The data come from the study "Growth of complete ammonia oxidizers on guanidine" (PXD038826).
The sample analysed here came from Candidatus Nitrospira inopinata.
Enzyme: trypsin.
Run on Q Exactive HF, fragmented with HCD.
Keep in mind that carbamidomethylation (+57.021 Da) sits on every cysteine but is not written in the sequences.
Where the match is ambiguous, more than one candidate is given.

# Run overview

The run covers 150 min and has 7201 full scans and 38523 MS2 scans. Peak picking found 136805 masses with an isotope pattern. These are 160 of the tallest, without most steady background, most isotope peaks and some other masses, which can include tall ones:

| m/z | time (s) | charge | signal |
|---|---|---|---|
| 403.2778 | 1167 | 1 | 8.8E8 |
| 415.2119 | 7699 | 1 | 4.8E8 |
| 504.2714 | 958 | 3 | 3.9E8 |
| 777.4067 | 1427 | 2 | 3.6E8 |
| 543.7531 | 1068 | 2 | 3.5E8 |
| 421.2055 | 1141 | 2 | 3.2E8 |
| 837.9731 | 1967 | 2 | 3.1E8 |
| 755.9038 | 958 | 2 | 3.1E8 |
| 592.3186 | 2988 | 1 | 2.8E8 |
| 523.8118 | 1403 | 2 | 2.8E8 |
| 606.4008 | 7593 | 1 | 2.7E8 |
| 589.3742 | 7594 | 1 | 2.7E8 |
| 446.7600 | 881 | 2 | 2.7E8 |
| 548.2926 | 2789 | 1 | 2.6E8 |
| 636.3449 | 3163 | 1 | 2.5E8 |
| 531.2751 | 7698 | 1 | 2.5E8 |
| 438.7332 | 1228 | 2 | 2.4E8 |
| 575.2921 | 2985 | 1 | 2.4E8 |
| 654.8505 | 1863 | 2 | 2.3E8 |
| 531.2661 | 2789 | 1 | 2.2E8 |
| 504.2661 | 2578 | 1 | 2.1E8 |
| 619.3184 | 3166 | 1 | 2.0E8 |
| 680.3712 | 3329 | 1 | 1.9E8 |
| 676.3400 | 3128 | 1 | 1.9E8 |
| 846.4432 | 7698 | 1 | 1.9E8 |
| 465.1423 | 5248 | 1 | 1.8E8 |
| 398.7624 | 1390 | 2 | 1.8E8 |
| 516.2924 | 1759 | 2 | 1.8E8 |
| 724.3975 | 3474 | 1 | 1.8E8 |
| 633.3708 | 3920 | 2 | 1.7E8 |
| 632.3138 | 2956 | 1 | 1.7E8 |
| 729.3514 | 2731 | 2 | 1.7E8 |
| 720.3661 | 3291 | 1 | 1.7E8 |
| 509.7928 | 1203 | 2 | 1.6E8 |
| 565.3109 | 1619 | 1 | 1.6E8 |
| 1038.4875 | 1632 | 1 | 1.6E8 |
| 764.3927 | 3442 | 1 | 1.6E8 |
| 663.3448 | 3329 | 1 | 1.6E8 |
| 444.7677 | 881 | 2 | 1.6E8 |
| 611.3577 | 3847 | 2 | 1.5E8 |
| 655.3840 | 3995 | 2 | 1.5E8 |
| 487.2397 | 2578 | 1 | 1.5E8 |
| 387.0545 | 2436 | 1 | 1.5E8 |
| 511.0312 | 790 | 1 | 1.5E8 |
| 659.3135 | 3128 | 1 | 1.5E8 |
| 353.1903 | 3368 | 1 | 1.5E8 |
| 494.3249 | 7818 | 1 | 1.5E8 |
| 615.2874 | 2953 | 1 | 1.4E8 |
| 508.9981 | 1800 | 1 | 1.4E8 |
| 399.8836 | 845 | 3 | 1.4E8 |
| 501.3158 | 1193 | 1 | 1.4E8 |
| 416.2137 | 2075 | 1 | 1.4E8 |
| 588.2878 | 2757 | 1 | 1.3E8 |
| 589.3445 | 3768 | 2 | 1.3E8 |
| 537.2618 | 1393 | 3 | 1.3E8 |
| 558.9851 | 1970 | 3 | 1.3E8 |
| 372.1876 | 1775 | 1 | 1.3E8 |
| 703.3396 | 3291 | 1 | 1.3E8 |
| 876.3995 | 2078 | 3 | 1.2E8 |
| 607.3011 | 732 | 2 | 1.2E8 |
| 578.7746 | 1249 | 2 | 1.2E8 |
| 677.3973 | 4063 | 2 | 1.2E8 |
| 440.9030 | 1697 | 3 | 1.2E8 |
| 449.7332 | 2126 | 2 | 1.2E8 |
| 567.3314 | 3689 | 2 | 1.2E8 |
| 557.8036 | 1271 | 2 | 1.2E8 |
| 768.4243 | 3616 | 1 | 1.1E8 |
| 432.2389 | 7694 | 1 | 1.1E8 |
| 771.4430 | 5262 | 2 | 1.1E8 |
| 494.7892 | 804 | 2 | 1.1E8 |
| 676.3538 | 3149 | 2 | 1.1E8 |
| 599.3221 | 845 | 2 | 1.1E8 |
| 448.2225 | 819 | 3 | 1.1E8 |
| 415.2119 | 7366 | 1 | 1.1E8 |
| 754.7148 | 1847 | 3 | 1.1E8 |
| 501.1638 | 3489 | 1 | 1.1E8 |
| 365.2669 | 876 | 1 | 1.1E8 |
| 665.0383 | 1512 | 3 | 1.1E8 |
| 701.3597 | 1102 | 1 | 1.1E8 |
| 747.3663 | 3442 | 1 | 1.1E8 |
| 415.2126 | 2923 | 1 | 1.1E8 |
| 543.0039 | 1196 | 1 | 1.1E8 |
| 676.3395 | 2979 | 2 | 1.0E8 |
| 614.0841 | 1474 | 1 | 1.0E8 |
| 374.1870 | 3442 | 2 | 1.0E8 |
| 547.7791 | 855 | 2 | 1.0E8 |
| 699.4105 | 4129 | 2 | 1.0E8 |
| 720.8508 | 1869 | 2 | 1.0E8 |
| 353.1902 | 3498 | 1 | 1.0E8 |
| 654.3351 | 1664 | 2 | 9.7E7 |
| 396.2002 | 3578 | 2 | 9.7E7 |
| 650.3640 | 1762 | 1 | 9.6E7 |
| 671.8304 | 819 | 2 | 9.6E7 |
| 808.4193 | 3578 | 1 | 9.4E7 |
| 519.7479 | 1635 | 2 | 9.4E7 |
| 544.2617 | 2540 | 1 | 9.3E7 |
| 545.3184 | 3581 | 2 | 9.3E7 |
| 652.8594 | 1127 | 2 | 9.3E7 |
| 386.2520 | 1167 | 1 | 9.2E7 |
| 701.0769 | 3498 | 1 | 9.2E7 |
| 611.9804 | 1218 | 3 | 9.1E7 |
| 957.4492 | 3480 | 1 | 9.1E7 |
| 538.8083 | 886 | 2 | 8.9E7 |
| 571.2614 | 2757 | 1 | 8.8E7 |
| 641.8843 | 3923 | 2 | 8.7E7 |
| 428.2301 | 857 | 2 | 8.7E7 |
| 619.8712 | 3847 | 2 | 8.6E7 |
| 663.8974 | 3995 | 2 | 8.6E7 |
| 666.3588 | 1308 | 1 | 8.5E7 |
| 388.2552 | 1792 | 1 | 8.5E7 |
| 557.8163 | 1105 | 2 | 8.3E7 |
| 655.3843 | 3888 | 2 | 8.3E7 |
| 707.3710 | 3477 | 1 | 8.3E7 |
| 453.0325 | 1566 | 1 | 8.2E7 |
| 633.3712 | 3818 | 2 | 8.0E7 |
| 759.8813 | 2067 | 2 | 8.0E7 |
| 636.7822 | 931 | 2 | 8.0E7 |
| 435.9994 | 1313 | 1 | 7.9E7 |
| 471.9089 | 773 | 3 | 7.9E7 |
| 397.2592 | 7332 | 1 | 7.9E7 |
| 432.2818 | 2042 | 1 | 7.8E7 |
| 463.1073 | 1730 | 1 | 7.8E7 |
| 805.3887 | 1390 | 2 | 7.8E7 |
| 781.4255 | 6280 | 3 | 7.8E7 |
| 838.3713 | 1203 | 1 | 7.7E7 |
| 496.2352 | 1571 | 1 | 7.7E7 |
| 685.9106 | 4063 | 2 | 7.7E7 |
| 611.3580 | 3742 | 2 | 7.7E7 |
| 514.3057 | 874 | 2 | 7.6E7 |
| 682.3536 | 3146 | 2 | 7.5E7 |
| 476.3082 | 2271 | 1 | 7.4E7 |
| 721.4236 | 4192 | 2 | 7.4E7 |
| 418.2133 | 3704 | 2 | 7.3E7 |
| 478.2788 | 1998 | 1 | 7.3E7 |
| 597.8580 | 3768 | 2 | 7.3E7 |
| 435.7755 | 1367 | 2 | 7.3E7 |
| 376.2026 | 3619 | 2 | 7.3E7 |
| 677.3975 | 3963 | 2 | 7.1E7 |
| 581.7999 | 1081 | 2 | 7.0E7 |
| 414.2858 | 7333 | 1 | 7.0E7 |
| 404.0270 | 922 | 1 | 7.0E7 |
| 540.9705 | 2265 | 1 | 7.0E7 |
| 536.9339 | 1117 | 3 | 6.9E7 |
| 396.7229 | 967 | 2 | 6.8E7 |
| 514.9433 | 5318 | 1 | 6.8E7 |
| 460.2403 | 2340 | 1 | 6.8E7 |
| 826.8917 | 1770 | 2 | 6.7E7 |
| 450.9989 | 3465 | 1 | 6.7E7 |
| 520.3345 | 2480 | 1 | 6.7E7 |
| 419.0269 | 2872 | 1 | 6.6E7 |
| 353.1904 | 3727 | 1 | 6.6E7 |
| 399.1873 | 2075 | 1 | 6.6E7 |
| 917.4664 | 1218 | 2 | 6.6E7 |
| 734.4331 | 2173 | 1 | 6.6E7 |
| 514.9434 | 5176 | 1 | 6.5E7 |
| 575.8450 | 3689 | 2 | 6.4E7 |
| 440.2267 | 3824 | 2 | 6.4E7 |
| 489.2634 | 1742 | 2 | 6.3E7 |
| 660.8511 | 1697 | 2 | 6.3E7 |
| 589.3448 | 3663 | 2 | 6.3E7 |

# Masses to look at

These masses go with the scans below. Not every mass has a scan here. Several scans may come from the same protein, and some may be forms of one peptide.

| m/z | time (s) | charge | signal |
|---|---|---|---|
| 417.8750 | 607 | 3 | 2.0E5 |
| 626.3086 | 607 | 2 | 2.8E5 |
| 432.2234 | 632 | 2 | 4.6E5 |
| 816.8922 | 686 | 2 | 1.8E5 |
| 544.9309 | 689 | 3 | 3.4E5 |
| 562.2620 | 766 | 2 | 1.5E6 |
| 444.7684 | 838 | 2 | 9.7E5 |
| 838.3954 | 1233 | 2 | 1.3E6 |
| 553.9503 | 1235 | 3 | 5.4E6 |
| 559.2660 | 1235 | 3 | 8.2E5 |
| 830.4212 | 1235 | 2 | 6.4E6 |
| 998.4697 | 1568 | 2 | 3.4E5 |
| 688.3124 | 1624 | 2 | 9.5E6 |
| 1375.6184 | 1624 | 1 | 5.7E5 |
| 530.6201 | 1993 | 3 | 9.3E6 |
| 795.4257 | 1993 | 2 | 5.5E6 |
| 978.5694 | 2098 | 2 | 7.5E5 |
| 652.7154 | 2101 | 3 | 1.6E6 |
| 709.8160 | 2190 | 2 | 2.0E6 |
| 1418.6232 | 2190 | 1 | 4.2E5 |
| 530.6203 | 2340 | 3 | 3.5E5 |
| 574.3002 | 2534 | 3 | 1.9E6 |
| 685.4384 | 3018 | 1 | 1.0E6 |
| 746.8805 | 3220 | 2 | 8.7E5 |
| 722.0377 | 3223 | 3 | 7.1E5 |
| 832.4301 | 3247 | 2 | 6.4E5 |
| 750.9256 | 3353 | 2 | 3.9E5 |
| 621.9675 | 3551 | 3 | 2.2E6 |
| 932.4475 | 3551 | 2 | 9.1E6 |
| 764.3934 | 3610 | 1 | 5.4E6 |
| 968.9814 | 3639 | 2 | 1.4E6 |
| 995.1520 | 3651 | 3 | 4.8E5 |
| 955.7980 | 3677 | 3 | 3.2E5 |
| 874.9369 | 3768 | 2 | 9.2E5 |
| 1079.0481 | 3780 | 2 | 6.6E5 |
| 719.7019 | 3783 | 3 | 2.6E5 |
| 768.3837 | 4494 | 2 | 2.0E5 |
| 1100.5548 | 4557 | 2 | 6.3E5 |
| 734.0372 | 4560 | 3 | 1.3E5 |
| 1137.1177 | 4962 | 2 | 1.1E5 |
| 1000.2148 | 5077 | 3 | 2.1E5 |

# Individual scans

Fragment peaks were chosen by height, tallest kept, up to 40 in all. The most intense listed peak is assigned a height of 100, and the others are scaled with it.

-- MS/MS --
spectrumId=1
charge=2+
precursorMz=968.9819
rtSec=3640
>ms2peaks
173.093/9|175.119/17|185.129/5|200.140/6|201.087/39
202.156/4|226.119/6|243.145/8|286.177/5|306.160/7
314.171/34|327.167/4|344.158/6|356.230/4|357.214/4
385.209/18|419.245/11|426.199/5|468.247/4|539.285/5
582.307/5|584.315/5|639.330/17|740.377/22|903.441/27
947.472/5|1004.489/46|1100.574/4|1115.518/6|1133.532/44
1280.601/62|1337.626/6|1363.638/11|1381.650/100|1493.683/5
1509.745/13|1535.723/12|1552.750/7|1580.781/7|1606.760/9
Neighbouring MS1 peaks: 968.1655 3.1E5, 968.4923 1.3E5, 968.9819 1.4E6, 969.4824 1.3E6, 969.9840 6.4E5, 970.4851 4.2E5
Top candidate: AEIAK(carb)TFETYTGYLMR, highly likely
Identified fragments:
- y11, 1381.650
- y10, 1280.601
- y8, 1004.489
- y9, 1133.532
- b2, 201.087
- b3, 314.171
- y7, 903.441
- y6, 740.377
- b4, 385.209
- y5, 639.330
- y1, 175.119
- y12-17, 1535.723
- y3, 419.245
- y11-18, 1363.638
- a2, 173.093
- y13-17, 1606.760
- internal-AK(carb), 243.145
- y2, 306.160
- y12, 1552.750
- y9-18, 1115.518
- internal-IA, 185.129
- a3, 286.177
- b5-17, 539.285
- y4, 582.307
- a4, 357.214
- internal-IAK(carb), 356.230

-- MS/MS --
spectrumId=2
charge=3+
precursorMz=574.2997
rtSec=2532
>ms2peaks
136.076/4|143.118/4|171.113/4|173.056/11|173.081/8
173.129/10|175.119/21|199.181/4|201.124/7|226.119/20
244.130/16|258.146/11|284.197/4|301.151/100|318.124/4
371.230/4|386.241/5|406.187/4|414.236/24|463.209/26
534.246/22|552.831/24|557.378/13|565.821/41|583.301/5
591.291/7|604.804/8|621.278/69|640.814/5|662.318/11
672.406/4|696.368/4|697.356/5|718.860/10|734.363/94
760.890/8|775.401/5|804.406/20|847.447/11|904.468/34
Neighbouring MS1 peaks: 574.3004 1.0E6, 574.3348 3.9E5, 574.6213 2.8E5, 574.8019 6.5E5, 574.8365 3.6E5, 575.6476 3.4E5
Top candidate: LSEQEERDVLAYIR, highly likely
Identified fragments:
- y1, 175.119
- y13^2, 804.406
- a2, 173.129
- y12^2, 760.890
- b10-18^2, 591.291
- b2, 201.124
- y11^2, 696.368
- imm. Y, 136.076

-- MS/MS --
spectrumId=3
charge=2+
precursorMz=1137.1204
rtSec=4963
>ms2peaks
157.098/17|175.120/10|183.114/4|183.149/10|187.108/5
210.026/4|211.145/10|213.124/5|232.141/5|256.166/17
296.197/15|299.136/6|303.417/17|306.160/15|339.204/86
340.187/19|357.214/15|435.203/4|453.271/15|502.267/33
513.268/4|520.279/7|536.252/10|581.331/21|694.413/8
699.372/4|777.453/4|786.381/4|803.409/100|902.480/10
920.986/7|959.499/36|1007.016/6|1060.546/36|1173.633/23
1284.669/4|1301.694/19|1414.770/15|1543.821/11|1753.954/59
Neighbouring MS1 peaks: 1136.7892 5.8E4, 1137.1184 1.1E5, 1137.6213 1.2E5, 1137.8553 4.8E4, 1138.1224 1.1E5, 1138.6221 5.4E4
Top candidate: (carb)-LVTYPIELQLTGVPAVTEMR, highly likely
Identified fragments:
- y7, 803.409
- b3-18, 339.204
- y16, 1753.954
- y10, 1060.546
- y9, 959.499
- b4-18, 502.267
- y11, 1173.633
- internal-PIELQ, 581.331
- internal-PIE, 340.187
- y12, 1301.694
- b2, 256.166
- b1, 157.098
- internal-PIEL, 453.271
- b3, 357.214
- y2, 306.160
- y13, 1414.770
- y14, 1543.821
- y4, 536.252
- y1, 175.120
- y8, 902.480
- internal-PI, 211.145
- internal-PI-28, 183.149
- internal-PIELQL, 694.413
- b4, 520.279
- y12-17, 1284.669
- y13-17^2, 699.372
- y7-17, 786.381
- y3, 435.203

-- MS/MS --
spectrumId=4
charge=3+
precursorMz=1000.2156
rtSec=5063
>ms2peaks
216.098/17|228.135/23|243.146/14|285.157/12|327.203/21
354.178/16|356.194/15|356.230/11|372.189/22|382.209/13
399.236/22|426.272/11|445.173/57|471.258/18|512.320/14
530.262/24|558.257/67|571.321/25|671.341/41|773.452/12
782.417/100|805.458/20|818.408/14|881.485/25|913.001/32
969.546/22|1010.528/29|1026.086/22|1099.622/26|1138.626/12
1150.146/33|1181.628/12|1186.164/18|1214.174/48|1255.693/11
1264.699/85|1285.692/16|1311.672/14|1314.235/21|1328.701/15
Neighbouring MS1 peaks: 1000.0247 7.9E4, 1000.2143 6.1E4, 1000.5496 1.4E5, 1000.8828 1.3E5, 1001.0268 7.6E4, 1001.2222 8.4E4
Top candidate: (carb)-LSQVTGATFLISQPIQQRVDELISGVR, less likely
Identified fragments:
- y23^2, 1264.699
- y22^2, 1214.174
- y20^2, 1150.146
- y16^2, 913.001
- y19^2, 1099.622
- y17^2, 969.546
- y18^2, 1026.086
- b3, 372.189
- y24^2, 1314.235
- y14^2, 805.458
- b4, 471.258
- b3-18, 354.178
- y7, 773.452
- y23-18^2, 1255.693

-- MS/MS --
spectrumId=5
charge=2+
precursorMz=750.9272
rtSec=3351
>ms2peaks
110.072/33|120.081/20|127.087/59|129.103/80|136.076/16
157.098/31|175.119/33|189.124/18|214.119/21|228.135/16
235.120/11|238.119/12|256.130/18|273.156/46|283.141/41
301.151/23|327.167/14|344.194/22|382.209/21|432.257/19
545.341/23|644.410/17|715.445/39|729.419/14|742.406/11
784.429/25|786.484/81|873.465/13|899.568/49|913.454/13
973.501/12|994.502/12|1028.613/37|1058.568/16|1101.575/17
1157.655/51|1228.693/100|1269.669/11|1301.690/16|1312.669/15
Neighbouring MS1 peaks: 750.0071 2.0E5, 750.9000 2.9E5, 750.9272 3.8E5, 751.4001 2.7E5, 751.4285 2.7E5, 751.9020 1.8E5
Top candidate: TK(carb)AEEIAAVLGTVR, highly likely
Identified fragments:
- y12, 1228.693
- y8, 786.484
- y11, 1157.655
- y9, 899.568
- b2, 273.156
- y7, 715.445
- y10, 1028.613
- y1, 175.119
- y5, 545.341
- b3, 344.194
- y4, 432.257
- b2-17, 256.130
- y6, 644.410
- b3-17, 327.167
- parent-17^2, 742.406

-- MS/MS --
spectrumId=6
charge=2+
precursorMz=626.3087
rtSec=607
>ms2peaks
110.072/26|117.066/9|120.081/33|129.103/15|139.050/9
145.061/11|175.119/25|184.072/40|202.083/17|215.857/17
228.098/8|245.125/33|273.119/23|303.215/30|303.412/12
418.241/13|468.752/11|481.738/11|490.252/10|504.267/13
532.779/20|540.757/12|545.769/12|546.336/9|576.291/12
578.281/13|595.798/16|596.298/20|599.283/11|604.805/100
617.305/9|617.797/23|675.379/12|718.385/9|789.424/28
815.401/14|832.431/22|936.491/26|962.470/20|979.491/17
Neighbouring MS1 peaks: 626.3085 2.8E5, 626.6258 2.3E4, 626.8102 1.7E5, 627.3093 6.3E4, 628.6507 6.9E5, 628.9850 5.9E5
Top candidate: GSGAFNEK(carb)DRK, about even
Identified fragments:
- b3-18, 184.072
- a4, 245.125
- imm. F, 120.081
- y2, 303.215
- b4, 273.119
- parent-17^2, 617.797
- y6, 832.431
- y7-17, 962.470
- b3, 202.083
- y7, 979.491
- y1-18, 129.103
- y6-17, 815.401
- y3, 418.241
- y9-17^2, 545.769
- b2, 145.061
- y7-17^2, 481.738
- y7^2, 490.252
- parent-18^2, 617.305
- y5, 718.385
- a2, 117.066

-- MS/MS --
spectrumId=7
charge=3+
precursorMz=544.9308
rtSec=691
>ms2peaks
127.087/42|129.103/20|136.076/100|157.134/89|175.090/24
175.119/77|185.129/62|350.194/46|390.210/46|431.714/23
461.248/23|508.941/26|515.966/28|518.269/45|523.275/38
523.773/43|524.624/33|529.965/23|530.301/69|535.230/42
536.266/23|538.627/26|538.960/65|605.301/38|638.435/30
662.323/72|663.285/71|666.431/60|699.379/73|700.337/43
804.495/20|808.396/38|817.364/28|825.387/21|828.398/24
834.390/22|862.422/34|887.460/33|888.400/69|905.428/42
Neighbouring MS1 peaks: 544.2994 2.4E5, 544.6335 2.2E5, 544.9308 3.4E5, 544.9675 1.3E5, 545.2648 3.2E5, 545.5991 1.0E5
Top candidate: AAVHATEQYGSGAGASR, highly likely
Identified fragments:
- imm. Y, 136.076
- y1, 175.119
- y8, 662.323
- y4, 390.210
- y6, 518.269
- y7, 605.301
- b8, 808.396
- y5, 461.248
- y9, 825.387

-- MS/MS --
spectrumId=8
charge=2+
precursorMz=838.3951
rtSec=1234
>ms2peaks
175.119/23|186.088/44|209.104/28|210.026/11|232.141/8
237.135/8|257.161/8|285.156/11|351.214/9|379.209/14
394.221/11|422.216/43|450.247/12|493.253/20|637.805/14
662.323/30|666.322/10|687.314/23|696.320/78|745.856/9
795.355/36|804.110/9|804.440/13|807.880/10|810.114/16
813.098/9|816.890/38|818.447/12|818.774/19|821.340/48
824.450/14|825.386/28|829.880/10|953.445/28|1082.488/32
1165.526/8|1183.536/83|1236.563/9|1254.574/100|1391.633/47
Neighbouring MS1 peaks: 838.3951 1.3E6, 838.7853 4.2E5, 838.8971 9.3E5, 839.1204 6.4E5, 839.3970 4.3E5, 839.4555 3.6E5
Compared with scan 7, the neutral mass is about 43.01 Da heavier. Shared peaks include scan 7's y1, y8 and y9.
Top candidate: (carb)-AAVHATEQYGSGAGASR, highly likely
Identified fragments:
- y13, 1254.574
- y12, 1183.536
- y14^2, 696.320
- y14, 1391.633
- b2, 186.088
- b4, 422.216
- y11, 1082.488
- y8, 662.323
- internal-HA, 209.104
- y10, 953.445
- y9, 825.386
- y1, 175.119
- y14-18^2, 687.314
- b5, 493.253
- internal-AVHA, 379.209
- b3, 285.156
- a4, 394.221
- parent-17^2, 829.880
- y13-18, 1236.563
- y15^2, 745.856
- y12-18, 1165.526
- internal-VH, 237.135
- a3, 257.161

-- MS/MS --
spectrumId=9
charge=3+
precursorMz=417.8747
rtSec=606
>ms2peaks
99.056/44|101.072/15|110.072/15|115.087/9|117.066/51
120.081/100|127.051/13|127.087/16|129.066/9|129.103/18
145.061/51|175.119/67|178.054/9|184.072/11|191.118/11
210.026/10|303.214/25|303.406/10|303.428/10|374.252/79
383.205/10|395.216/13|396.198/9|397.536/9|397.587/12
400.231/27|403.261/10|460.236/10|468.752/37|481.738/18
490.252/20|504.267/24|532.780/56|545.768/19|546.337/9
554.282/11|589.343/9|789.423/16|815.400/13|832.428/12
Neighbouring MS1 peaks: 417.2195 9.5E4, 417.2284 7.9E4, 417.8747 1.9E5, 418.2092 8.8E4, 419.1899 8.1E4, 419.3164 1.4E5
Top candidate: unassigned

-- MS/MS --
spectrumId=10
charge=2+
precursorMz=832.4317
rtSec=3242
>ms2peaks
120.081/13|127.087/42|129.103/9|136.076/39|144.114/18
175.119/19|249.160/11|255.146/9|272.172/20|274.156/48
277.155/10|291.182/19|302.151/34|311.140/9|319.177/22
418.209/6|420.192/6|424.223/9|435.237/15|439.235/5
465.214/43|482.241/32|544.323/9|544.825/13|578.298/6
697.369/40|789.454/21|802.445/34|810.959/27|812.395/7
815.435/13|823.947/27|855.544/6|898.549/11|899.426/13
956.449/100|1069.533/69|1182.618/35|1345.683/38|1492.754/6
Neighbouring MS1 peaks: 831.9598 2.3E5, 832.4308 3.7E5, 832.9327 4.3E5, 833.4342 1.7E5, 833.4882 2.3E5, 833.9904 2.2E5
Top candidate: (carb)-KFYLLGSDYVYPR, about even; alternatively K(carb)FYLLGSDYVYPR, less likely
Identified fragments (first sequence):
- y8, 956.449
- y9, 1069.533
- b3-17, 465.214
- y5, 697.369
- imm. Y, 136.076
- y11, 1345.683
- y10, 1182.618
- b2-17, 302.151
- b3, 482.241
- b2, 319.177
- y2, 272.172
- y1, 175.119
- a2, 291.182
- a1, 144.114
- y3, 435.237
- imm. F, 120.081
- y7, 899.426
- internal-YL-28, 249.160
- internal-YL, 277.155
- y2-17, 255.146
- internal-FY, 311.140
- internal-FYL, 424.223
- y6, 812.395
- y12, 1492.754
- b4-17, 578.298
- y3-17, 418.209

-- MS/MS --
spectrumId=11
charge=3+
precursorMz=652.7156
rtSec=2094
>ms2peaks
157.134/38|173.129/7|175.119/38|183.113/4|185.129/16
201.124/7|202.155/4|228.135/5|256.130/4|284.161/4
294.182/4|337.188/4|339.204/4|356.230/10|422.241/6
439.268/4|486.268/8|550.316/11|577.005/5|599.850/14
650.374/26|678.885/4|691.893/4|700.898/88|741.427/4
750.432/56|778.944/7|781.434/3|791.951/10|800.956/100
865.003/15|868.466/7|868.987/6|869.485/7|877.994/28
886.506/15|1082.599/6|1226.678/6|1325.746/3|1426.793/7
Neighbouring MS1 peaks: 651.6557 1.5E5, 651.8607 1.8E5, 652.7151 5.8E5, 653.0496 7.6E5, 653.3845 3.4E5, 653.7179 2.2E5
Top candidate: AIK(carb)TVTTVTLSGVRPVDR, highly likely
Identified fragments:
- y15^2, 800.956
- y13^2, 700.898
- y14^2, 750.432
- y1, 175.119
- a2, 157.134
- y16-17^2, 877.994
- y12^2, 650.374
- b2, 185.129
- y16^2, 886.506
- y11^2, 599.850
- y10^2, 550.316
- b3, 356.230
- y15-18^2, 791.951
- y4, 486.268
- internal-TV-28, 173.129
- y8-17, 868.466
- internal-TV, 201.124
- y10-17, 1082.599
- b3-17, 339.204
- internal-TV-18, 183.113
- b4-18, 439.268
- y13-18^2, 691.893
- y7-17, 781.434

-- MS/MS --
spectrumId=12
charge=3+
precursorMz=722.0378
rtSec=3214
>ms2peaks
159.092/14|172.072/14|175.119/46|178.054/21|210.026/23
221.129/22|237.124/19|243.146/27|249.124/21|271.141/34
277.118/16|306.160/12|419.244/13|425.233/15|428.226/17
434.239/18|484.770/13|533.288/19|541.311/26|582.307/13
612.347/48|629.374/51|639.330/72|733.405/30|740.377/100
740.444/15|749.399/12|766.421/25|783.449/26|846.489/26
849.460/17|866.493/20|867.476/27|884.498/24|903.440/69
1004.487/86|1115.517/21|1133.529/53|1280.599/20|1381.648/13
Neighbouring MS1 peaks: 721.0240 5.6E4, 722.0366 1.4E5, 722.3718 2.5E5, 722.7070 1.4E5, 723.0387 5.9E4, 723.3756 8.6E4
Compared with scan 1, the neutral mass is about 227.14 Da heavier. Recurring here: scan 1's y4, y5, y6, y7, y8, y9, y10 and y11. Moved by the same mass: that scan's b2 to 428.226 (b4 here), b3 to 541.311 (b5 here), b4 to 612.347 (b6 here).
Top candidate: ARAEIAK(carb)TFETYTGYLMR, highly likely
Identified fragments:
- y6, 740.377
- y8, 1004.487
- y5, 639.330
- y7, 903.440
- y9, 1133.529
- b6, 612.347
- y1, 175.119
- internal-AK(carb), 243.146
- b8-17, 867.476
- b5, 541.311
- b7, 783.449
- b7-17, 766.421
- b8, 884.498
- internal-TF-28, 221.129
- y9-18, 1115.517
- internal-TF, 249.124
- y10, 1280.599
- b8-18, 866.493
- b8-17^2, 434.239
- b4, 428.226
- internal-FE, 277.118
- y4, 582.307
- y3, 419.244
- y11, 1381.648
- y2, 306.160

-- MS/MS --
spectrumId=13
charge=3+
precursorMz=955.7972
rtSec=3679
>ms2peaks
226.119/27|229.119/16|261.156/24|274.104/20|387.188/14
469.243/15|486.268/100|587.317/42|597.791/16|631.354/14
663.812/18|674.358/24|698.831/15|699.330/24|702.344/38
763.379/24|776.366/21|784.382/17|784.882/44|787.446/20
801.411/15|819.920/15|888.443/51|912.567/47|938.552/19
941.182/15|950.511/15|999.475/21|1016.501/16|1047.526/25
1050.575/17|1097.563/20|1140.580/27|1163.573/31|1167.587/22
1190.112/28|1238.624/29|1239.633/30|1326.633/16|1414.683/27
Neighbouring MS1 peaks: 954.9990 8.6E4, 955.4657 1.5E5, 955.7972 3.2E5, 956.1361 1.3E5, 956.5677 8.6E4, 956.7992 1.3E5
Top candidate: GMDTTALVGHLAAWNYFQSVDTPQNK via the M+1 peak, highly likely
Identified fragments:
- y4, 486.268
- y8, 888.443
- y5, 587.317
- y6, 702.344
- y10, 1163.573
- b13 M+1, 1239.633
- b13, 1238.624
- internal-PQ, 226.119
- y2, 261.156
- b12, 1167.587
- y9-17, 999.475
- y7-17, 784.382
- y11, 1326.633
- y9, 1016.501
- y7, 801.411
- y4-17, 469.243

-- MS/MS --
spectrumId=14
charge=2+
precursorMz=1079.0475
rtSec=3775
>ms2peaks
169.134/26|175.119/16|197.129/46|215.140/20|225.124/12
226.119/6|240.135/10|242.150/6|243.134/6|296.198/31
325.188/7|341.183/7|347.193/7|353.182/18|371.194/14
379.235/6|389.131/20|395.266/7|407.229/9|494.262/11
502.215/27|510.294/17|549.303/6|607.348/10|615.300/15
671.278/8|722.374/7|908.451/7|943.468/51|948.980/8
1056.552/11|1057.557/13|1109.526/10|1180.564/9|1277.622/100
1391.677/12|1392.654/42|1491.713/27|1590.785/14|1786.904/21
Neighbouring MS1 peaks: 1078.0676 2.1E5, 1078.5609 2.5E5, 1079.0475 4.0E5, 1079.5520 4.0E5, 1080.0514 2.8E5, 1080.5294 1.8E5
Top candidate: EIQPVVVDPASNWDLFAEK, almost certain
Identified fragments:
- y11, 1277.622
- internal-PV, 197.129
- y12, 1392.654
- internal-PVV, 296.198
- y13, 1491.713
- internal-PV-28, 169.134
- y16, 1786.904
- a2, 215.140
- b3-18, 353.182
- internal-PVVVD, 510.294
- b3, 371.194
- y14, 1590.785
- b2-18, 225.124
- y4, 494.262
- y5, 607.348
- y9, 1109.526
- y10, 1180.564
- internal-PASNWD, 671.278
- y17-18^2, 948.980
- internal-QPV, 325.188
- y3, 347.193
- y6, 722.374
- internal-PVVV, 395.266
- y7, 908.451
- b2, 243.134
- b5-18, 549.303
- internal-QP, 226.119
- internal-IQ, 242.150

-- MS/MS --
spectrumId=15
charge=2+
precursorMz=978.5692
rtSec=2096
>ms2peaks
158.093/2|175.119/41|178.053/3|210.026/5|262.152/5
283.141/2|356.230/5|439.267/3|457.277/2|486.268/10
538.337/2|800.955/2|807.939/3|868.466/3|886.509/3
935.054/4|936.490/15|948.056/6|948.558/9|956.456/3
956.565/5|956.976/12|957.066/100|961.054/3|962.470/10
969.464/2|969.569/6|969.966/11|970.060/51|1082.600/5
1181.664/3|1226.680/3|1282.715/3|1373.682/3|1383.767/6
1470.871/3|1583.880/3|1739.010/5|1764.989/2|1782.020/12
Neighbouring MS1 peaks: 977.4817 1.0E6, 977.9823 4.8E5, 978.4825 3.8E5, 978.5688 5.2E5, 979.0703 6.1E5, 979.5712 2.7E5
Top candidate: AIK(carb)TVTTVTLSGVRPVDR, about even
Identified fragments:
- parent-17^2, 970.060
- y1, 175.119
- b17, 1782.020
- y4, 486.268
- y13-17, 1383.767
- parent-18^2, 969.569
- b3, 356.230
- y10-17, 1082.600
- y8-17, 868.466
- b4-18, 439.267
- y15-17, 1583.880
- b14, 1470.871
- y12-17, 1282.715
- y11-17, 1181.664
- y16^2, 886.509
- b17-17, 1764.989
- b5-18, 538.337
- y15^2, 800.955
- b4, 457.277
- y1-17, 158.093

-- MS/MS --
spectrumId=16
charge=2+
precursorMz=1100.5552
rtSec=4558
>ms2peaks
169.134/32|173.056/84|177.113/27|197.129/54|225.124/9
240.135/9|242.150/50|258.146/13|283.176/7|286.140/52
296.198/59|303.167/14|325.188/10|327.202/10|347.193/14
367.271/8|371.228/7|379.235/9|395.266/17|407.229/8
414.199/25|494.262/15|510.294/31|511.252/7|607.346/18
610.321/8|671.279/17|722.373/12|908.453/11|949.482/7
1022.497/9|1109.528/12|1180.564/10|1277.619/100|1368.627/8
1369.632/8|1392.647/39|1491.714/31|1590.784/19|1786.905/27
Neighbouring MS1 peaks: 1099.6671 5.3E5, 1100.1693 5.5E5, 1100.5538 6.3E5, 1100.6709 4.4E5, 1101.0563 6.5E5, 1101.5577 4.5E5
Relative to scan 14, the neutral mass is about 43.02 Da heavier. Shared peaks include that scan's y7, y9, y10, y11, y12, y13, y14 and y16. Shifted by that mass: that scan's b3 to 414.199.
Top candidate: (carb)-EIQPVVVDPASNWDLFAEK, highly likely
Identified fragments:
- y11, 1277.619
- b1, 173.056
- internal-PVV, 296.198
- internal-PV, 197.129
- b2, 286.140
- internal-IQ, 242.150
- y12, 1392.647
- internal-PV-28, 169.134
- internal-PVVVD, 510.294
- y13, 1491.714
- y16, 1786.905
- b3, 414.199
- y14, 1590.784
- y5, 607.346
- internal-PASNWD, 671.279
- internal-PVVV, 395.266
- y4, 494.262
- y3, 347.193
- a2, 258.146
- y9, 1109.528
- y6, 722.373
- y7, 908.453
- y10, 1180.564
- internal-QPV, 325.188
- y8, 1022.497
- b5, 610.321
- b4, 511.252

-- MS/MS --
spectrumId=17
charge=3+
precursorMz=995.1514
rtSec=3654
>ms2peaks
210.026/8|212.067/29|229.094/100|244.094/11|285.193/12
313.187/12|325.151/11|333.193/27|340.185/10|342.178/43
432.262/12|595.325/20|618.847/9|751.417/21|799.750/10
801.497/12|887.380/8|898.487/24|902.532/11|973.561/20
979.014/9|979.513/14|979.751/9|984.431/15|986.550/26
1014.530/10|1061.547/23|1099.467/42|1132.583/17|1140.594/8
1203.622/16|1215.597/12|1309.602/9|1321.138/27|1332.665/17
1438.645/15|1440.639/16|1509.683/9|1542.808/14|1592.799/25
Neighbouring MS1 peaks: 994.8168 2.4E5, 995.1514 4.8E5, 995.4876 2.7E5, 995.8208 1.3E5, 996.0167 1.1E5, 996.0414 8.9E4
Top candidate: NNLPDGENRVTDDPIEAAYFGVYVWK via the M+1 peak, highly likely
Identified fragments:
- b2, 229.094
- b3, 342.178
- b2-17, 212.067
- y23^2, 1321.138
- y2, 333.193
- y7, 898.487
- y8, 1061.547
- y6, 751.417
- y4, 595.325
- y11, 1332.665
- y9, 1132.583
- y10, 1203.622
- b13, 1440.639
- y13, 1542.808
- y3, 432.262
- b3-17, 325.151
- internal-EN, 244.094
- internal-PIE, 340.185

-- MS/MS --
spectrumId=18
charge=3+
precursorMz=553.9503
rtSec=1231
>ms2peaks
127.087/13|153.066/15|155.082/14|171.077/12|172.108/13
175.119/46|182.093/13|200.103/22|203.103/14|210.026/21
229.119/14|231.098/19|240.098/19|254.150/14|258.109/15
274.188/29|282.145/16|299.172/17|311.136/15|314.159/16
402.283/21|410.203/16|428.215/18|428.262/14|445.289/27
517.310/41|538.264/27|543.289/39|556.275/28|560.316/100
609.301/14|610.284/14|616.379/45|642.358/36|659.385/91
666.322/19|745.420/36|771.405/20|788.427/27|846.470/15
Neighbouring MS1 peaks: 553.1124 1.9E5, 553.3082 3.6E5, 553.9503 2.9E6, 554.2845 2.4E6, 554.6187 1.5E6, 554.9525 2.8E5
Top candidate: QAVEQAGSTEVDK(carb)VR, highly likely
Identified fragments:
- y4, 560.316
- y5, 659.385
- y1, 175.119
- y4-17, 543.289
- y5-17, 642.358
- y2, 274.188
- b5, 556.275
- y6, 788.427
- y3, 445.289
- b5-18, 538.264
- b2, 200.103
- y6-17, 771.405
- internal-EQ-18, 240.098
- b7-18, 666.322
- internal-TE, 231.098
- b4, 428.215
- b3, 299.172
- b4-18, 410.203
- b3-17, 282.145
- internal-EQ, 258.109
- b6-17, 610.284
- y3-17, 428.262
- internal-TE-28, 203.103
- internal-VE, 229.119
- b6-18, 609.301
- a2, 172.108
- b2-18, 182.093

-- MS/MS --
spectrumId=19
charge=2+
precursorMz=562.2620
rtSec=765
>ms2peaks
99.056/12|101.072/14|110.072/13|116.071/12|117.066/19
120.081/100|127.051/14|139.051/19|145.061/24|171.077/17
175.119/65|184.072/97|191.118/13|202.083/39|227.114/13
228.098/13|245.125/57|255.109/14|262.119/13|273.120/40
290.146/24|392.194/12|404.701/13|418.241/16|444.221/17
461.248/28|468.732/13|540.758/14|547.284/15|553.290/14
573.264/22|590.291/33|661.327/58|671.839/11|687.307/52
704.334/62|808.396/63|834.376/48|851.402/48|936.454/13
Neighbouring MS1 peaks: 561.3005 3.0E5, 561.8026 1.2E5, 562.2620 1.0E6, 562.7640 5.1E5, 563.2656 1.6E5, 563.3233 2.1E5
Top candidate: GSGAFNEK(carb)DR, highly likely
Identified fragments:
- imm. F, 120.081
- b3-18, 184.072
- y1, 175.119
- y5, 704.334
- a4, 245.125
- y5-17, 687.307
- y6, 851.402
- b8, 834.376
- b4, 273.120
- b3, 202.083
- y4, 590.291
- y3, 461.248
- y2, 290.146
- b2, 145.061
- y4-17, 573.264
- a2, 117.066
- y3-17, 444.221
- b4-18, 255.109
- b2-18, 127.051
- internal-FN, 262.119

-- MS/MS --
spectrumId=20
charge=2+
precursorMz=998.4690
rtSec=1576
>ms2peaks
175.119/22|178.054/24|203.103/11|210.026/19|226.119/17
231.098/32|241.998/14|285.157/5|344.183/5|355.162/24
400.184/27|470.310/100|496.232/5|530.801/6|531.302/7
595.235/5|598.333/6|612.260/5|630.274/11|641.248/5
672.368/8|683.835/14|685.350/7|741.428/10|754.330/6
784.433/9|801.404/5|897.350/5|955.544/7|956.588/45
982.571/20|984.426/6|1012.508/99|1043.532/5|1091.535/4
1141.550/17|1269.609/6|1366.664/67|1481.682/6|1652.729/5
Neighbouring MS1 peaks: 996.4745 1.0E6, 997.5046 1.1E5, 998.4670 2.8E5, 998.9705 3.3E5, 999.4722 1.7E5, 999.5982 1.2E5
Top candidate: TELGNDPQEPNESDPVVR, almost certain
Identified fragments:
- y4, 470.310
- y9, 1012.508
- y12, 1366.664
- b2, 231.098
- internal-LGND, 400.184
- internal-PQE, 355.162
- y1, 175.119
- y10, 1141.550
- internal-PQ, 226.119
- y12^2, 683.835
- b6, 630.274
- a2, 203.103
- y6, 672.368
- y13, 1481.682
- b9, 984.426
- y11, 1269.609
- b3, 344.183
- internal-LGN, 285.157
- b6-18, 612.260
- y7, 801.404

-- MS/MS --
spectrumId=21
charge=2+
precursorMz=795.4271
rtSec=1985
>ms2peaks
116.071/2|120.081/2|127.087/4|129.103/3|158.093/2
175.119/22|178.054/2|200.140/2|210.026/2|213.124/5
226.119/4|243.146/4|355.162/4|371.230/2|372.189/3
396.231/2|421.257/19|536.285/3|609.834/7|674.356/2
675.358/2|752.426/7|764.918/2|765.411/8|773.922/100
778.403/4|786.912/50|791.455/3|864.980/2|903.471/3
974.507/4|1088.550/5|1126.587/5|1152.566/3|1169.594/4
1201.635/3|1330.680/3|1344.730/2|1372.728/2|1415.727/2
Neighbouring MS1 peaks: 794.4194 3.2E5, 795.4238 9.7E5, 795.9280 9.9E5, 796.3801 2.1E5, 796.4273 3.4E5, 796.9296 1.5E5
Top candidate: AK(carb)ELNAEVRDFVR, more likely than not; alternatively (carb)-AKELNAEVRDFVR, less likely
Identified fragments (first sequence):
- parent-17^2, 786.912
- y1, 175.119
- y3, 421.257
- y10^2, 609.834
- y9-17, 1088.550
- b2-17, 226.119
- b10, 1169.594
- b2, 243.146
- b3-17, 355.162
- y8-17, 974.507
- b3, 372.189
- b10-17, 1152.566
- y10-17, 1201.635
- y11-17, 1330.680
- y4, 536.285
- y6, 791.455
- y7-17, 903.471
- y6^2, 396.231
- y5-17, 675.358
- imm. F, 120.081
- y1-17, 158.093
- b12, 1415.727
- y11^2, 674.356

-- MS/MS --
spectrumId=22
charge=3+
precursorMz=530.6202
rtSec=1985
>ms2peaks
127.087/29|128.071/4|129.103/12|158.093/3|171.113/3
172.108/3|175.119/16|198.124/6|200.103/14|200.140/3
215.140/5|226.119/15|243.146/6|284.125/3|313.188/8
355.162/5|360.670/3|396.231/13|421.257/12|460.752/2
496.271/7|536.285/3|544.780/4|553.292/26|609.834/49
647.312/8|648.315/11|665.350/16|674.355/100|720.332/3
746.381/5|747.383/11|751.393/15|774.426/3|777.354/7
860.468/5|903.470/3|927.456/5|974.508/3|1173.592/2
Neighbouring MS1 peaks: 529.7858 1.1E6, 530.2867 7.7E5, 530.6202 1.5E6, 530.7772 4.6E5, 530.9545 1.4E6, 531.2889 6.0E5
Top candidate: AK(carb)ELNAEVRDFVR, more likely than not; alternatively (carb)-AKELNAEVRDFVR, less likely
Identified fragments (first sequence):
- y11^2, 674.355
- y10^2, 609.834
- y9^2, 553.292
- y11-18^2, 665.350
- y1, 175.119
- b2-17, 226.119
- y12-17^2, 751.393
- y6^2, 396.231
- y3, 421.257
- y8^2, 496.271
- b2, 243.146
- b3-17, 355.162
- y9-17^2, 544.780
- y6-17, 774.426
- y7-17, 903.470
- y4, 536.285
- y8-17, 974.508
- y1-17, 158.093
- y7^2, 460.752

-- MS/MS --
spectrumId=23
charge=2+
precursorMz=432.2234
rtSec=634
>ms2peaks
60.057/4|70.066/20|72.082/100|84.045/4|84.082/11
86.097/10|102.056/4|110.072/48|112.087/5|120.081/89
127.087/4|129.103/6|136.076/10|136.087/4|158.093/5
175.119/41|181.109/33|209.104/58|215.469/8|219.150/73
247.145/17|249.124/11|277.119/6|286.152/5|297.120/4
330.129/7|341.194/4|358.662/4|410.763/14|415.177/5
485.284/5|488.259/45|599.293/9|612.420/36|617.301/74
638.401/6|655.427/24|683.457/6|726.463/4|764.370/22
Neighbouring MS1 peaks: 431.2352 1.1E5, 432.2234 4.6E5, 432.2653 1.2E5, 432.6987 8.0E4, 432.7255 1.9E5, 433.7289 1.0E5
Top candidate: VFEGQQR, highly likely
Identified fragments:
- imm. V, 72.082
- imm. F, 120.081
- y5, 617.301
- a2, 219.150
- y4, 488.259
- y1, 175.119
- y6, 764.370
- b2, 247.145
- internal-FE-28, 249.124
- y5-18, 599.293
- internal-FE, 277.119
- imm. R-17, 112.087
- y2-17, 286.152
- y1-17, 158.093
- imm. E, 102.056
- imm. E-18, 84.045

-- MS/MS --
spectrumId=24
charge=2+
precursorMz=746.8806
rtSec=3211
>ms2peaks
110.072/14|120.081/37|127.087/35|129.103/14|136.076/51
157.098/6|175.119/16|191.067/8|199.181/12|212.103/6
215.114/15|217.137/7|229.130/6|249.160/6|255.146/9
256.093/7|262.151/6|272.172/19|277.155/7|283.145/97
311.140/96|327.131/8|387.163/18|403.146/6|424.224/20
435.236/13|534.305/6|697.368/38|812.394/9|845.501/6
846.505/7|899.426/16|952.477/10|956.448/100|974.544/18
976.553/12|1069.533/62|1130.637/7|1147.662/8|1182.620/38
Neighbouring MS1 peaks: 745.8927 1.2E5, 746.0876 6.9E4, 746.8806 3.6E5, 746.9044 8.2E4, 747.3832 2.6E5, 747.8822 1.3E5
Top candidate: FYLLGSDYVYPR, almost certain
Identified fragments:
- y8, 956.448
- a2, 283.145
- b2, 311.140
- y9, 1069.533
- imm. Y, 136.076
- y5, 697.368
- y10, 1182.620
- imm. F, 120.081
- b3, 424.224
- y2, 272.172
- y7, 899.426
- y1, 175.119
- y3, 435.236
- y2-17, 255.146
- y6, 812.394
- internal-YL, 277.155
- internal-YL-28, 249.160
- y4, 534.305

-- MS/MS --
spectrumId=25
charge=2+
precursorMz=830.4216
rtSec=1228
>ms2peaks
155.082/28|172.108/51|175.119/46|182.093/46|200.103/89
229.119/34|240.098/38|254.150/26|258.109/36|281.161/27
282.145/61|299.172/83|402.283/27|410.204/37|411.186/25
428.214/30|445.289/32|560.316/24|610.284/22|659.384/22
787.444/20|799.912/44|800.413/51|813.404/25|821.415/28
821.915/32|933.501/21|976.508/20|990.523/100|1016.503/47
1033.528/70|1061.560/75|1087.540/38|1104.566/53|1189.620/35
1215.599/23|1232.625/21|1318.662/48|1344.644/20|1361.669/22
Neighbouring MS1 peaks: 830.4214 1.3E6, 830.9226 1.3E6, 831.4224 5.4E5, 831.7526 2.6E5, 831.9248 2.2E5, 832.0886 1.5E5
Same neutral mass as scan 18, at another charge and at about the same time. The peaks in common include that scan's b2, b3, b4, y1, y3, y4 and y5.
Top candidate: QAVEQAGSTEVDK(carb)VR, highly likely
Identified fragments:
- b2, 200.103
- b3, 299.172
- y9, 1033.528
- b3-17, 282.145
- y10, 1104.566
- a2, 172.108
- y9-17, 1016.503
- b2-18, 182.093
- y1, 175.119
- y10-17, 1087.540
- internal-EQ-18, 240.098
- b4-18, 410.204
- internal-EQ, 258.109
- internal-VE, 229.119
- parent-18^2 M+1, 821.915
- y3, 445.289
- b4, 428.214
- parent-18^2, 821.415
- b3-18, 281.161
- b4-17, 411.186
- y4, 560.316
- y11-17, 1215.599
- y12, 1361.669
- y5, 659.384
- b6-17, 610.284
- y11, 1232.625
- y12-17, 1344.644
- y8, 976.508

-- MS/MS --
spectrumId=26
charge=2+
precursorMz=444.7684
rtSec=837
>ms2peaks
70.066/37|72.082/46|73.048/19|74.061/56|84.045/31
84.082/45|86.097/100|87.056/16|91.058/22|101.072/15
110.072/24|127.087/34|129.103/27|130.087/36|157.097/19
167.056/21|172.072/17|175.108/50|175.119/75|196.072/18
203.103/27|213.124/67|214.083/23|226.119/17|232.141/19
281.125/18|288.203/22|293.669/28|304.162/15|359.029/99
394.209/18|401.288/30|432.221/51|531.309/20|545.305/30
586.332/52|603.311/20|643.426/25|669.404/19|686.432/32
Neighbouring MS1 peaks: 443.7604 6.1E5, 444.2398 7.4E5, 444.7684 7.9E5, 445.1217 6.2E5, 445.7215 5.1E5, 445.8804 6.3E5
Top candidate: TTNK(carb)ILR, highly likely
Identified fragments:
- imm. L/I, 86.097
- y1, 175.119
- a1, 74.061
- a2, 175.108
- y5, 686.432
- y3, 401.288
- b2, 203.103
- y2, 288.203
- y5-17, 669.404
- imm. N, 87.056

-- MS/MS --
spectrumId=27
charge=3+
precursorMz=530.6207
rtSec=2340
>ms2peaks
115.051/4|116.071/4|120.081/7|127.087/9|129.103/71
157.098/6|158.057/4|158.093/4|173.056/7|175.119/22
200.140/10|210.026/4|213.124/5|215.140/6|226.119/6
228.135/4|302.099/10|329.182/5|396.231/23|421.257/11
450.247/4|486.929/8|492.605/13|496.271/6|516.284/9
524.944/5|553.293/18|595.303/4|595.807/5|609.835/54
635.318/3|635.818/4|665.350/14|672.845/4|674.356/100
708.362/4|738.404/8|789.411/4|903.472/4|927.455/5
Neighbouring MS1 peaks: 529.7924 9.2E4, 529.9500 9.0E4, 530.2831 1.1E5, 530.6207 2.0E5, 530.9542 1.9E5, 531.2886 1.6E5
Top candidate: (carb)-AKELNAEVRDFVR, more likely than not; alternatively AK(carb)ELNAEVRDFVR, less likely
Identified fragments (first sequence):
- y11^2, 674.356
- y10^2, 609.835
- y6^2, 396.231
- y1, 175.119
- y9^2, 553.293
- y11-18^2, 665.350
- y12^3, 492.605
- y3, 421.257
- internal-LN-28, 200.140
- y12^2, 738.404
- imm. F, 120.081
- y8^2, 496.271
- b2-17, 226.119
- parent-17^3, 524.944
- internal-LN, 228.135
- b1, 115.051
- y1-17, 158.093
- y7-17, 903.472

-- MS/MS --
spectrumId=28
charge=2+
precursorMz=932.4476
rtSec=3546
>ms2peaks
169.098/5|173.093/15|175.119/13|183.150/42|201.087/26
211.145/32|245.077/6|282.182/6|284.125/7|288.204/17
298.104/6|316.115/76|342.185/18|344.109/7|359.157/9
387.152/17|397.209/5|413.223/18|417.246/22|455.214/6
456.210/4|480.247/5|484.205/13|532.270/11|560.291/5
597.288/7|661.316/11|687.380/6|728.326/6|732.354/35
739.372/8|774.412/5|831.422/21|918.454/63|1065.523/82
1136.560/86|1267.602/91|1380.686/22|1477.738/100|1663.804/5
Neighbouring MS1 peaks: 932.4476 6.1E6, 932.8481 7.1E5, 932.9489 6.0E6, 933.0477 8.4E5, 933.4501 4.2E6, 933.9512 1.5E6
Top candidate: AEDAPIMAFSVAEDELR, almost certain
Identified fragments:
- y13, 1477.738
- y11, 1267.602
- y10, 1136.560
- y9, 1065.523
- b3, 316.115
- y8, 918.454
- internal-PI-28, 183.150
- y6, 732.354
- internal-PI, 211.145
- b2, 201.087
- y12, 1380.686
- y3, 417.246
- y7, 831.422
- internal-PIM, 342.185
- internal-APIM, 413.223
- b4, 387.152
- y2, 288.204
- a2, 173.093
- b5, 484.205
- y1, 175.119
- y4, 532.270
- y5, 661.316
- a4, 359.157
- y13^2, 739.372
- internal-DAP, 284.125
- b6, 597.288
- b3-18, 298.104
- internal-API, 282.182
- b7, 728.326
- internal-ED, 245.077
- y15, 1663.804
- internal-PIMAF, 560.291
- internal-AP, 169.098
- internal-DAPI, 397.209
- a5, 456.210

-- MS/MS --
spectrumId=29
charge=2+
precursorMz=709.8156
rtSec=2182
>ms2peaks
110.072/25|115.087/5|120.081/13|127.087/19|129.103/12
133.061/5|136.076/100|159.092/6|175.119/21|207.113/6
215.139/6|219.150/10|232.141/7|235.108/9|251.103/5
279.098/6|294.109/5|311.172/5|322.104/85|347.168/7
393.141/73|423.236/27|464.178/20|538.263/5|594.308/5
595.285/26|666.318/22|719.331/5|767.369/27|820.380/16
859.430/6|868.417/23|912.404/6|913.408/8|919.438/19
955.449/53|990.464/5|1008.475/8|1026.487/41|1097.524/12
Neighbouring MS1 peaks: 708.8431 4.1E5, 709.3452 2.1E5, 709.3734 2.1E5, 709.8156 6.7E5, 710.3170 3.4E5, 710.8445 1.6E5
Top candidate: (carb)-DYAASTTAGDFTR, highly likely
Identified fragments:
- imm. Y, 136.076
- b2, 322.104
- b3, 393.141
- y9, 955.449
- y10, 1026.487
- y7, 767.369
- y3, 423.236
- y5, 595.285
- y8, 868.417
- y6, 666.318
- y1, 175.119
- b4, 464.178
- imm. F, 120.081
- y11, 1097.524
- internal-YA, 235.108
- y10-18, 1008.475
- internal-YA-28, 207.113
- a2, 294.109
- y4, 538.263

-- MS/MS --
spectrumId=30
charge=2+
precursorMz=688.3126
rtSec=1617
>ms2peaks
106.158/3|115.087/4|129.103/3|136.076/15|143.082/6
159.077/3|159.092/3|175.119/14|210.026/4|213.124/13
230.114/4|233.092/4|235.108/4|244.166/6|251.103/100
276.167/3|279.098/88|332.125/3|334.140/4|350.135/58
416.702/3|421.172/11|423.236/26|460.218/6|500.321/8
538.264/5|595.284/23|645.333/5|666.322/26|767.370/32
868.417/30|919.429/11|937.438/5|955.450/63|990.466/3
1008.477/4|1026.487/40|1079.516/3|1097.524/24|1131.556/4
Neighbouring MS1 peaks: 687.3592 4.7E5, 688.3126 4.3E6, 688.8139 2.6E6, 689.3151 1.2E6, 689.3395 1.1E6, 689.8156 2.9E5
Compared with scan 29, this peptide measures about 43.01 Da lighter. The peaks in common include scan 29's y4, y5, y6, y7, y8, y9, y10 and y11. Shifted by that mass: scan 29's b2 to 279.098, b3 to 350.135, b4 to 421.172.
Top candidate: DYAASTTAGDFTR, almost certain
Identified fragments:
- a2, 251.103
- b2, 279.098
- y9, 955.450
- b3, 350.135
- y10, 1026.487
- y7, 767.370
- y8, 868.417
- y3, 423.236
- y6, 666.322
- y11, 1097.524
- y5, 595.284
- imm. Y, 136.076
- y1, 175.119
- b4, 421.172
- internal-AA, 143.082
- y9-18, 937.438
- y4, 538.264
- internal-AA-28, 115.087
- internal-YA, 235.108
- y10-18, 1008.477
- internal-AAS, 230.114
- y2, 276.167
- y11-18, 1079.516
- b3-18, 332.125
- internal-AS, 159.077

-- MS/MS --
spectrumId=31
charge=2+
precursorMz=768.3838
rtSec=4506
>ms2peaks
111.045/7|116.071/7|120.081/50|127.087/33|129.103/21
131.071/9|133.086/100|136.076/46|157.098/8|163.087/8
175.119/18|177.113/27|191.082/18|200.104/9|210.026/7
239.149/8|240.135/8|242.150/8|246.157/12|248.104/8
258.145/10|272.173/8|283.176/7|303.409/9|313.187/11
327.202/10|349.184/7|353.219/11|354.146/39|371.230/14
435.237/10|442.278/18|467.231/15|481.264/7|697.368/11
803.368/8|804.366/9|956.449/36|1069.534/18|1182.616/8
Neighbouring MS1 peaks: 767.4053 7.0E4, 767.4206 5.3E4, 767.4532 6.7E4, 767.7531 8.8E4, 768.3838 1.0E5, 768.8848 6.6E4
Compared with scan 24, the neutral mass is about 43.01 Da heavier. Recurring here: scan 24's y1, y2, y3, y5, y8, y9 and y10. Shifted by that mass: that scan's b2 to 354.146, b3 to 467.231.
Top candidate: (carb)-FYLLGSDYVYPR, highly likely
Identified fragments:
- imm. F, 120.081
- imm. Y, 136.076
- b2, 354.146
- y8, 956.449
- y1, 175.119
- y9, 1069.534
- b1, 191.082
- b3, 467.231
- internal-LLGS, 371.230
- y5, 697.368
- y3, 435.237
- internal-LGS, 258.145
- internal-LGS-18, 240.135
- a1, 163.087
- y10, 1182.616
- y2, 272.173

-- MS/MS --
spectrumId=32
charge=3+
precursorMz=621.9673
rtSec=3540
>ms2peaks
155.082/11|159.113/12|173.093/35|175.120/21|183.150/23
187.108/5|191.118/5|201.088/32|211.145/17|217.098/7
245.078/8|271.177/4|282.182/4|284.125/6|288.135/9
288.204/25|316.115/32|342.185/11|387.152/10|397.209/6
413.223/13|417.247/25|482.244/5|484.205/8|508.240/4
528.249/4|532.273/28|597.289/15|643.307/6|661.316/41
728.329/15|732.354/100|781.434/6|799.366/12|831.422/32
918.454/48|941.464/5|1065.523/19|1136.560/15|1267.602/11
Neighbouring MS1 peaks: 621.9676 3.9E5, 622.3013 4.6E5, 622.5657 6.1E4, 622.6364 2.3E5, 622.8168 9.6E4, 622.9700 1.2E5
The same neutral mass as scan 28, in a different charge state and at about the same time. The peaks in common include scan 28's y4, y5, y6, y7, y8, y9, y10 and y11.
Top candidate: AEDAPIMAFSVAEDELR, almost certain
Identified fragments:
- y6, 732.354
- y8, 918.454
- y5, 661.316
- a2, 173.093
- b2, 201.088
- b3, 316.115
- y7, 831.422
- y4, 532.273
- y2, 288.204
- y3, 417.247
- internal-PI-28, 183.150
- y1, 175.120
- y9, 1065.523
- internal-PI, 211.145
- b7, 728.329
- y10, 1136.560
- b6, 597.289
- internal-APIM, 413.223
- b8, 799.366
- internal-SV-28, 159.113
- internal-PIM, 342.185
- y11, 1267.602
- b4, 387.152
- b5, 484.205
- internal-ED, 245.078
- internal-DAPI, 397.209
- internal-DAP, 284.125
- y5-18, 643.307
- internal-SV, 187.108
- y2-17, 271.177
- internal-API, 282.182

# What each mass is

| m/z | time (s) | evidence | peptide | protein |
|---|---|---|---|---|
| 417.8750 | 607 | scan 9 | unassigned | - |
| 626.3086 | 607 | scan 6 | GSGAFNEK(carb)DRK (uncertain) | Lipoprotein (A0A0S4KUY4), if the peptide is right |
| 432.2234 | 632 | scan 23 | VFEGQQR | czcA |
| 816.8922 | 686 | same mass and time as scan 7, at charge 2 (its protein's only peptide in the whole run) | AAVHATEQYGSGAGASR | bioF (rests on one peptide) |
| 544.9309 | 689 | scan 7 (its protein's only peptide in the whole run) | AAVHATEQYGSGAGASR | bioF (rests on one peptide) |
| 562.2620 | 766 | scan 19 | GSGAFNEK(carb)DR | Lipoprotein (A0A0S4KUY4) |
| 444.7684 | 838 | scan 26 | TTNK(carb)ILR | urtA |
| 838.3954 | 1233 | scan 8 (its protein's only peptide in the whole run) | (carb)-AAVHATEQYGSGAGASR | bioF (rests on one peptide) |
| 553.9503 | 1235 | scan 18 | QAVEQAGSTEVDK(carb)VR | urtA |
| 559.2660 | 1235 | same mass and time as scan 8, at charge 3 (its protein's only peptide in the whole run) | (carb)-AAVHATEQYGSGAGASR | bioF (rests on one peptide) |
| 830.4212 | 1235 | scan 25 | QAVEQAGSTEVDK(carb)VR | urtA |
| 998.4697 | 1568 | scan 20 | TELGNDPQEPNESDPVVR | czcA |
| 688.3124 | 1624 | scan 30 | DYAASTTAGDFTR | Lipoprotein (A0A0S4KUY4) |
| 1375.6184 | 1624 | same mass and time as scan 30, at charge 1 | DYAASTTAGDFTR | Lipoprotein (A0A0S4KUY4) |
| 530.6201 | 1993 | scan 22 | AK(carb)ELNAEVRDFVR (site uncertain) | Lipoprotein (A0A0S4KUY4) |
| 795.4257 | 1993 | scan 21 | AK(carb)ELNAEVRDFVR (site uncertain) | Lipoprotein (A0A0S4KUY4) |
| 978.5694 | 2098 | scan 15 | AIK(carb)TVTTVTLSGVRPVDR (only a guess) | Lipoprotein (A0A0S4KUY4), if the peptide is right |
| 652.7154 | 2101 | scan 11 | AIK(carb)TVTTVTLSGVRPVDR | Lipoprotein (A0A0S4KUY4) |
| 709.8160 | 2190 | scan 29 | (carb)-DYAASTTAGDFTR | Lipoprotein (A0A0S4KUY4) |
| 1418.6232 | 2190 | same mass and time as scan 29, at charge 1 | (carb)-DYAASTTAGDFTR | Lipoprotein (A0A0S4KUY4) |
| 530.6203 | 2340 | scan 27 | (carb)-AKELNAEVRDFVR (site uncertain) | Lipoprotein (A0A0S4KUY4) |
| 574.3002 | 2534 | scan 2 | LSEQEERDVLAYIR | czcA |
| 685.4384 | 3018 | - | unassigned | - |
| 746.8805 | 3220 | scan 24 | FYLLGSDYVYPR | urtA |
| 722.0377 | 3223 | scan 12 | ARAEIAK(carb)TFETYTGYLMR | Lipoprotein (A0A0S4KUY4) |
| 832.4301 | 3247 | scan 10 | (carb)-KFYLLGSDYVYPR (site uncertain) | urtA |
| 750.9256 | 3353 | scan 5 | TK(carb)AEEIAAVLGTVR | czcA |
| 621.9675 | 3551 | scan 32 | AEDAPIMAFSVAEDELR | urtA |
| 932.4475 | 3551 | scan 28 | AEDAPIMAFSVAEDELR | urtA |
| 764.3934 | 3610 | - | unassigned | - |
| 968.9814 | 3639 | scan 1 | AEIAK(carb)TFETYTGYLMR | Lipoprotein (A0A0S4KUY4) |
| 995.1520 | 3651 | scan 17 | NNLPDGENRVTDDPIEAAYFGVYVWK via the M+1 peak | urtA |
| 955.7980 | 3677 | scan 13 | GMDTTALVGHLAAWNYFQSVDTPQNK via the M+1 peak | urtA |
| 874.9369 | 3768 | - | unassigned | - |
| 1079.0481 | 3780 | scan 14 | EIQPVVVDPASNWDLFAEK | urtA |
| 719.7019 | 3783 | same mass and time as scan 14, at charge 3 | EIQPVVVDPASNWDLFAEK | urtA |
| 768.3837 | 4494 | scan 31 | (carb)-FYLLGSDYVYPR | urtA |
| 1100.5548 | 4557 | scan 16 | (carb)-EIQPVVVDPASNWDLFAEK | urtA |
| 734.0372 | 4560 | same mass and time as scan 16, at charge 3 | (carb)-EIQPVVVDPASNWDLFAEK | urtA |
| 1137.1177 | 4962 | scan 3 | (carb)-LVTYPIELQLTGVPAVTEMR | czcA |
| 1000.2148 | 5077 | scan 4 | (carb)-LSQVTGATFLISQPIQQRVDELISGVR (only a guess) | czcA, if the peptide is right |

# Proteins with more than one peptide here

- Scans 1, 11, 12, 19, 21, 22, 27, 29 and 30: 6 peptides of Lipoprotein (NITINOP_2189, A0A0S4KUY4, Candidatus Nitrospira). These scans cover residues 34-43, 69-99, 109-126 and 153-165 of its 185 residues. Scans 6 and 15 may belong here too.
- Scans 2, 3, 5, 20 and 23: 5 peptides of Cation efflux system protein CzcA (czcA, A0A0S4KXM7, Candidatus Nitrospira). These scans cover residues 64-83, 612-629, 696-709, 760-766 and 1164-1177 of its 1181 residues. Scan 4 may belong here too.
- Scans 10, 13, 14, 16, 17, 18, 24, 25, 26, 28, 31 and 32: 8 peptides of Urea ABC transporter, urea binding protein UrtA (urtA, A0A0S4KYR4, Candidatus Nitrospira). These scans cover residues 103-121, 200-219, 285-327 and 340-380 of its 456 residues.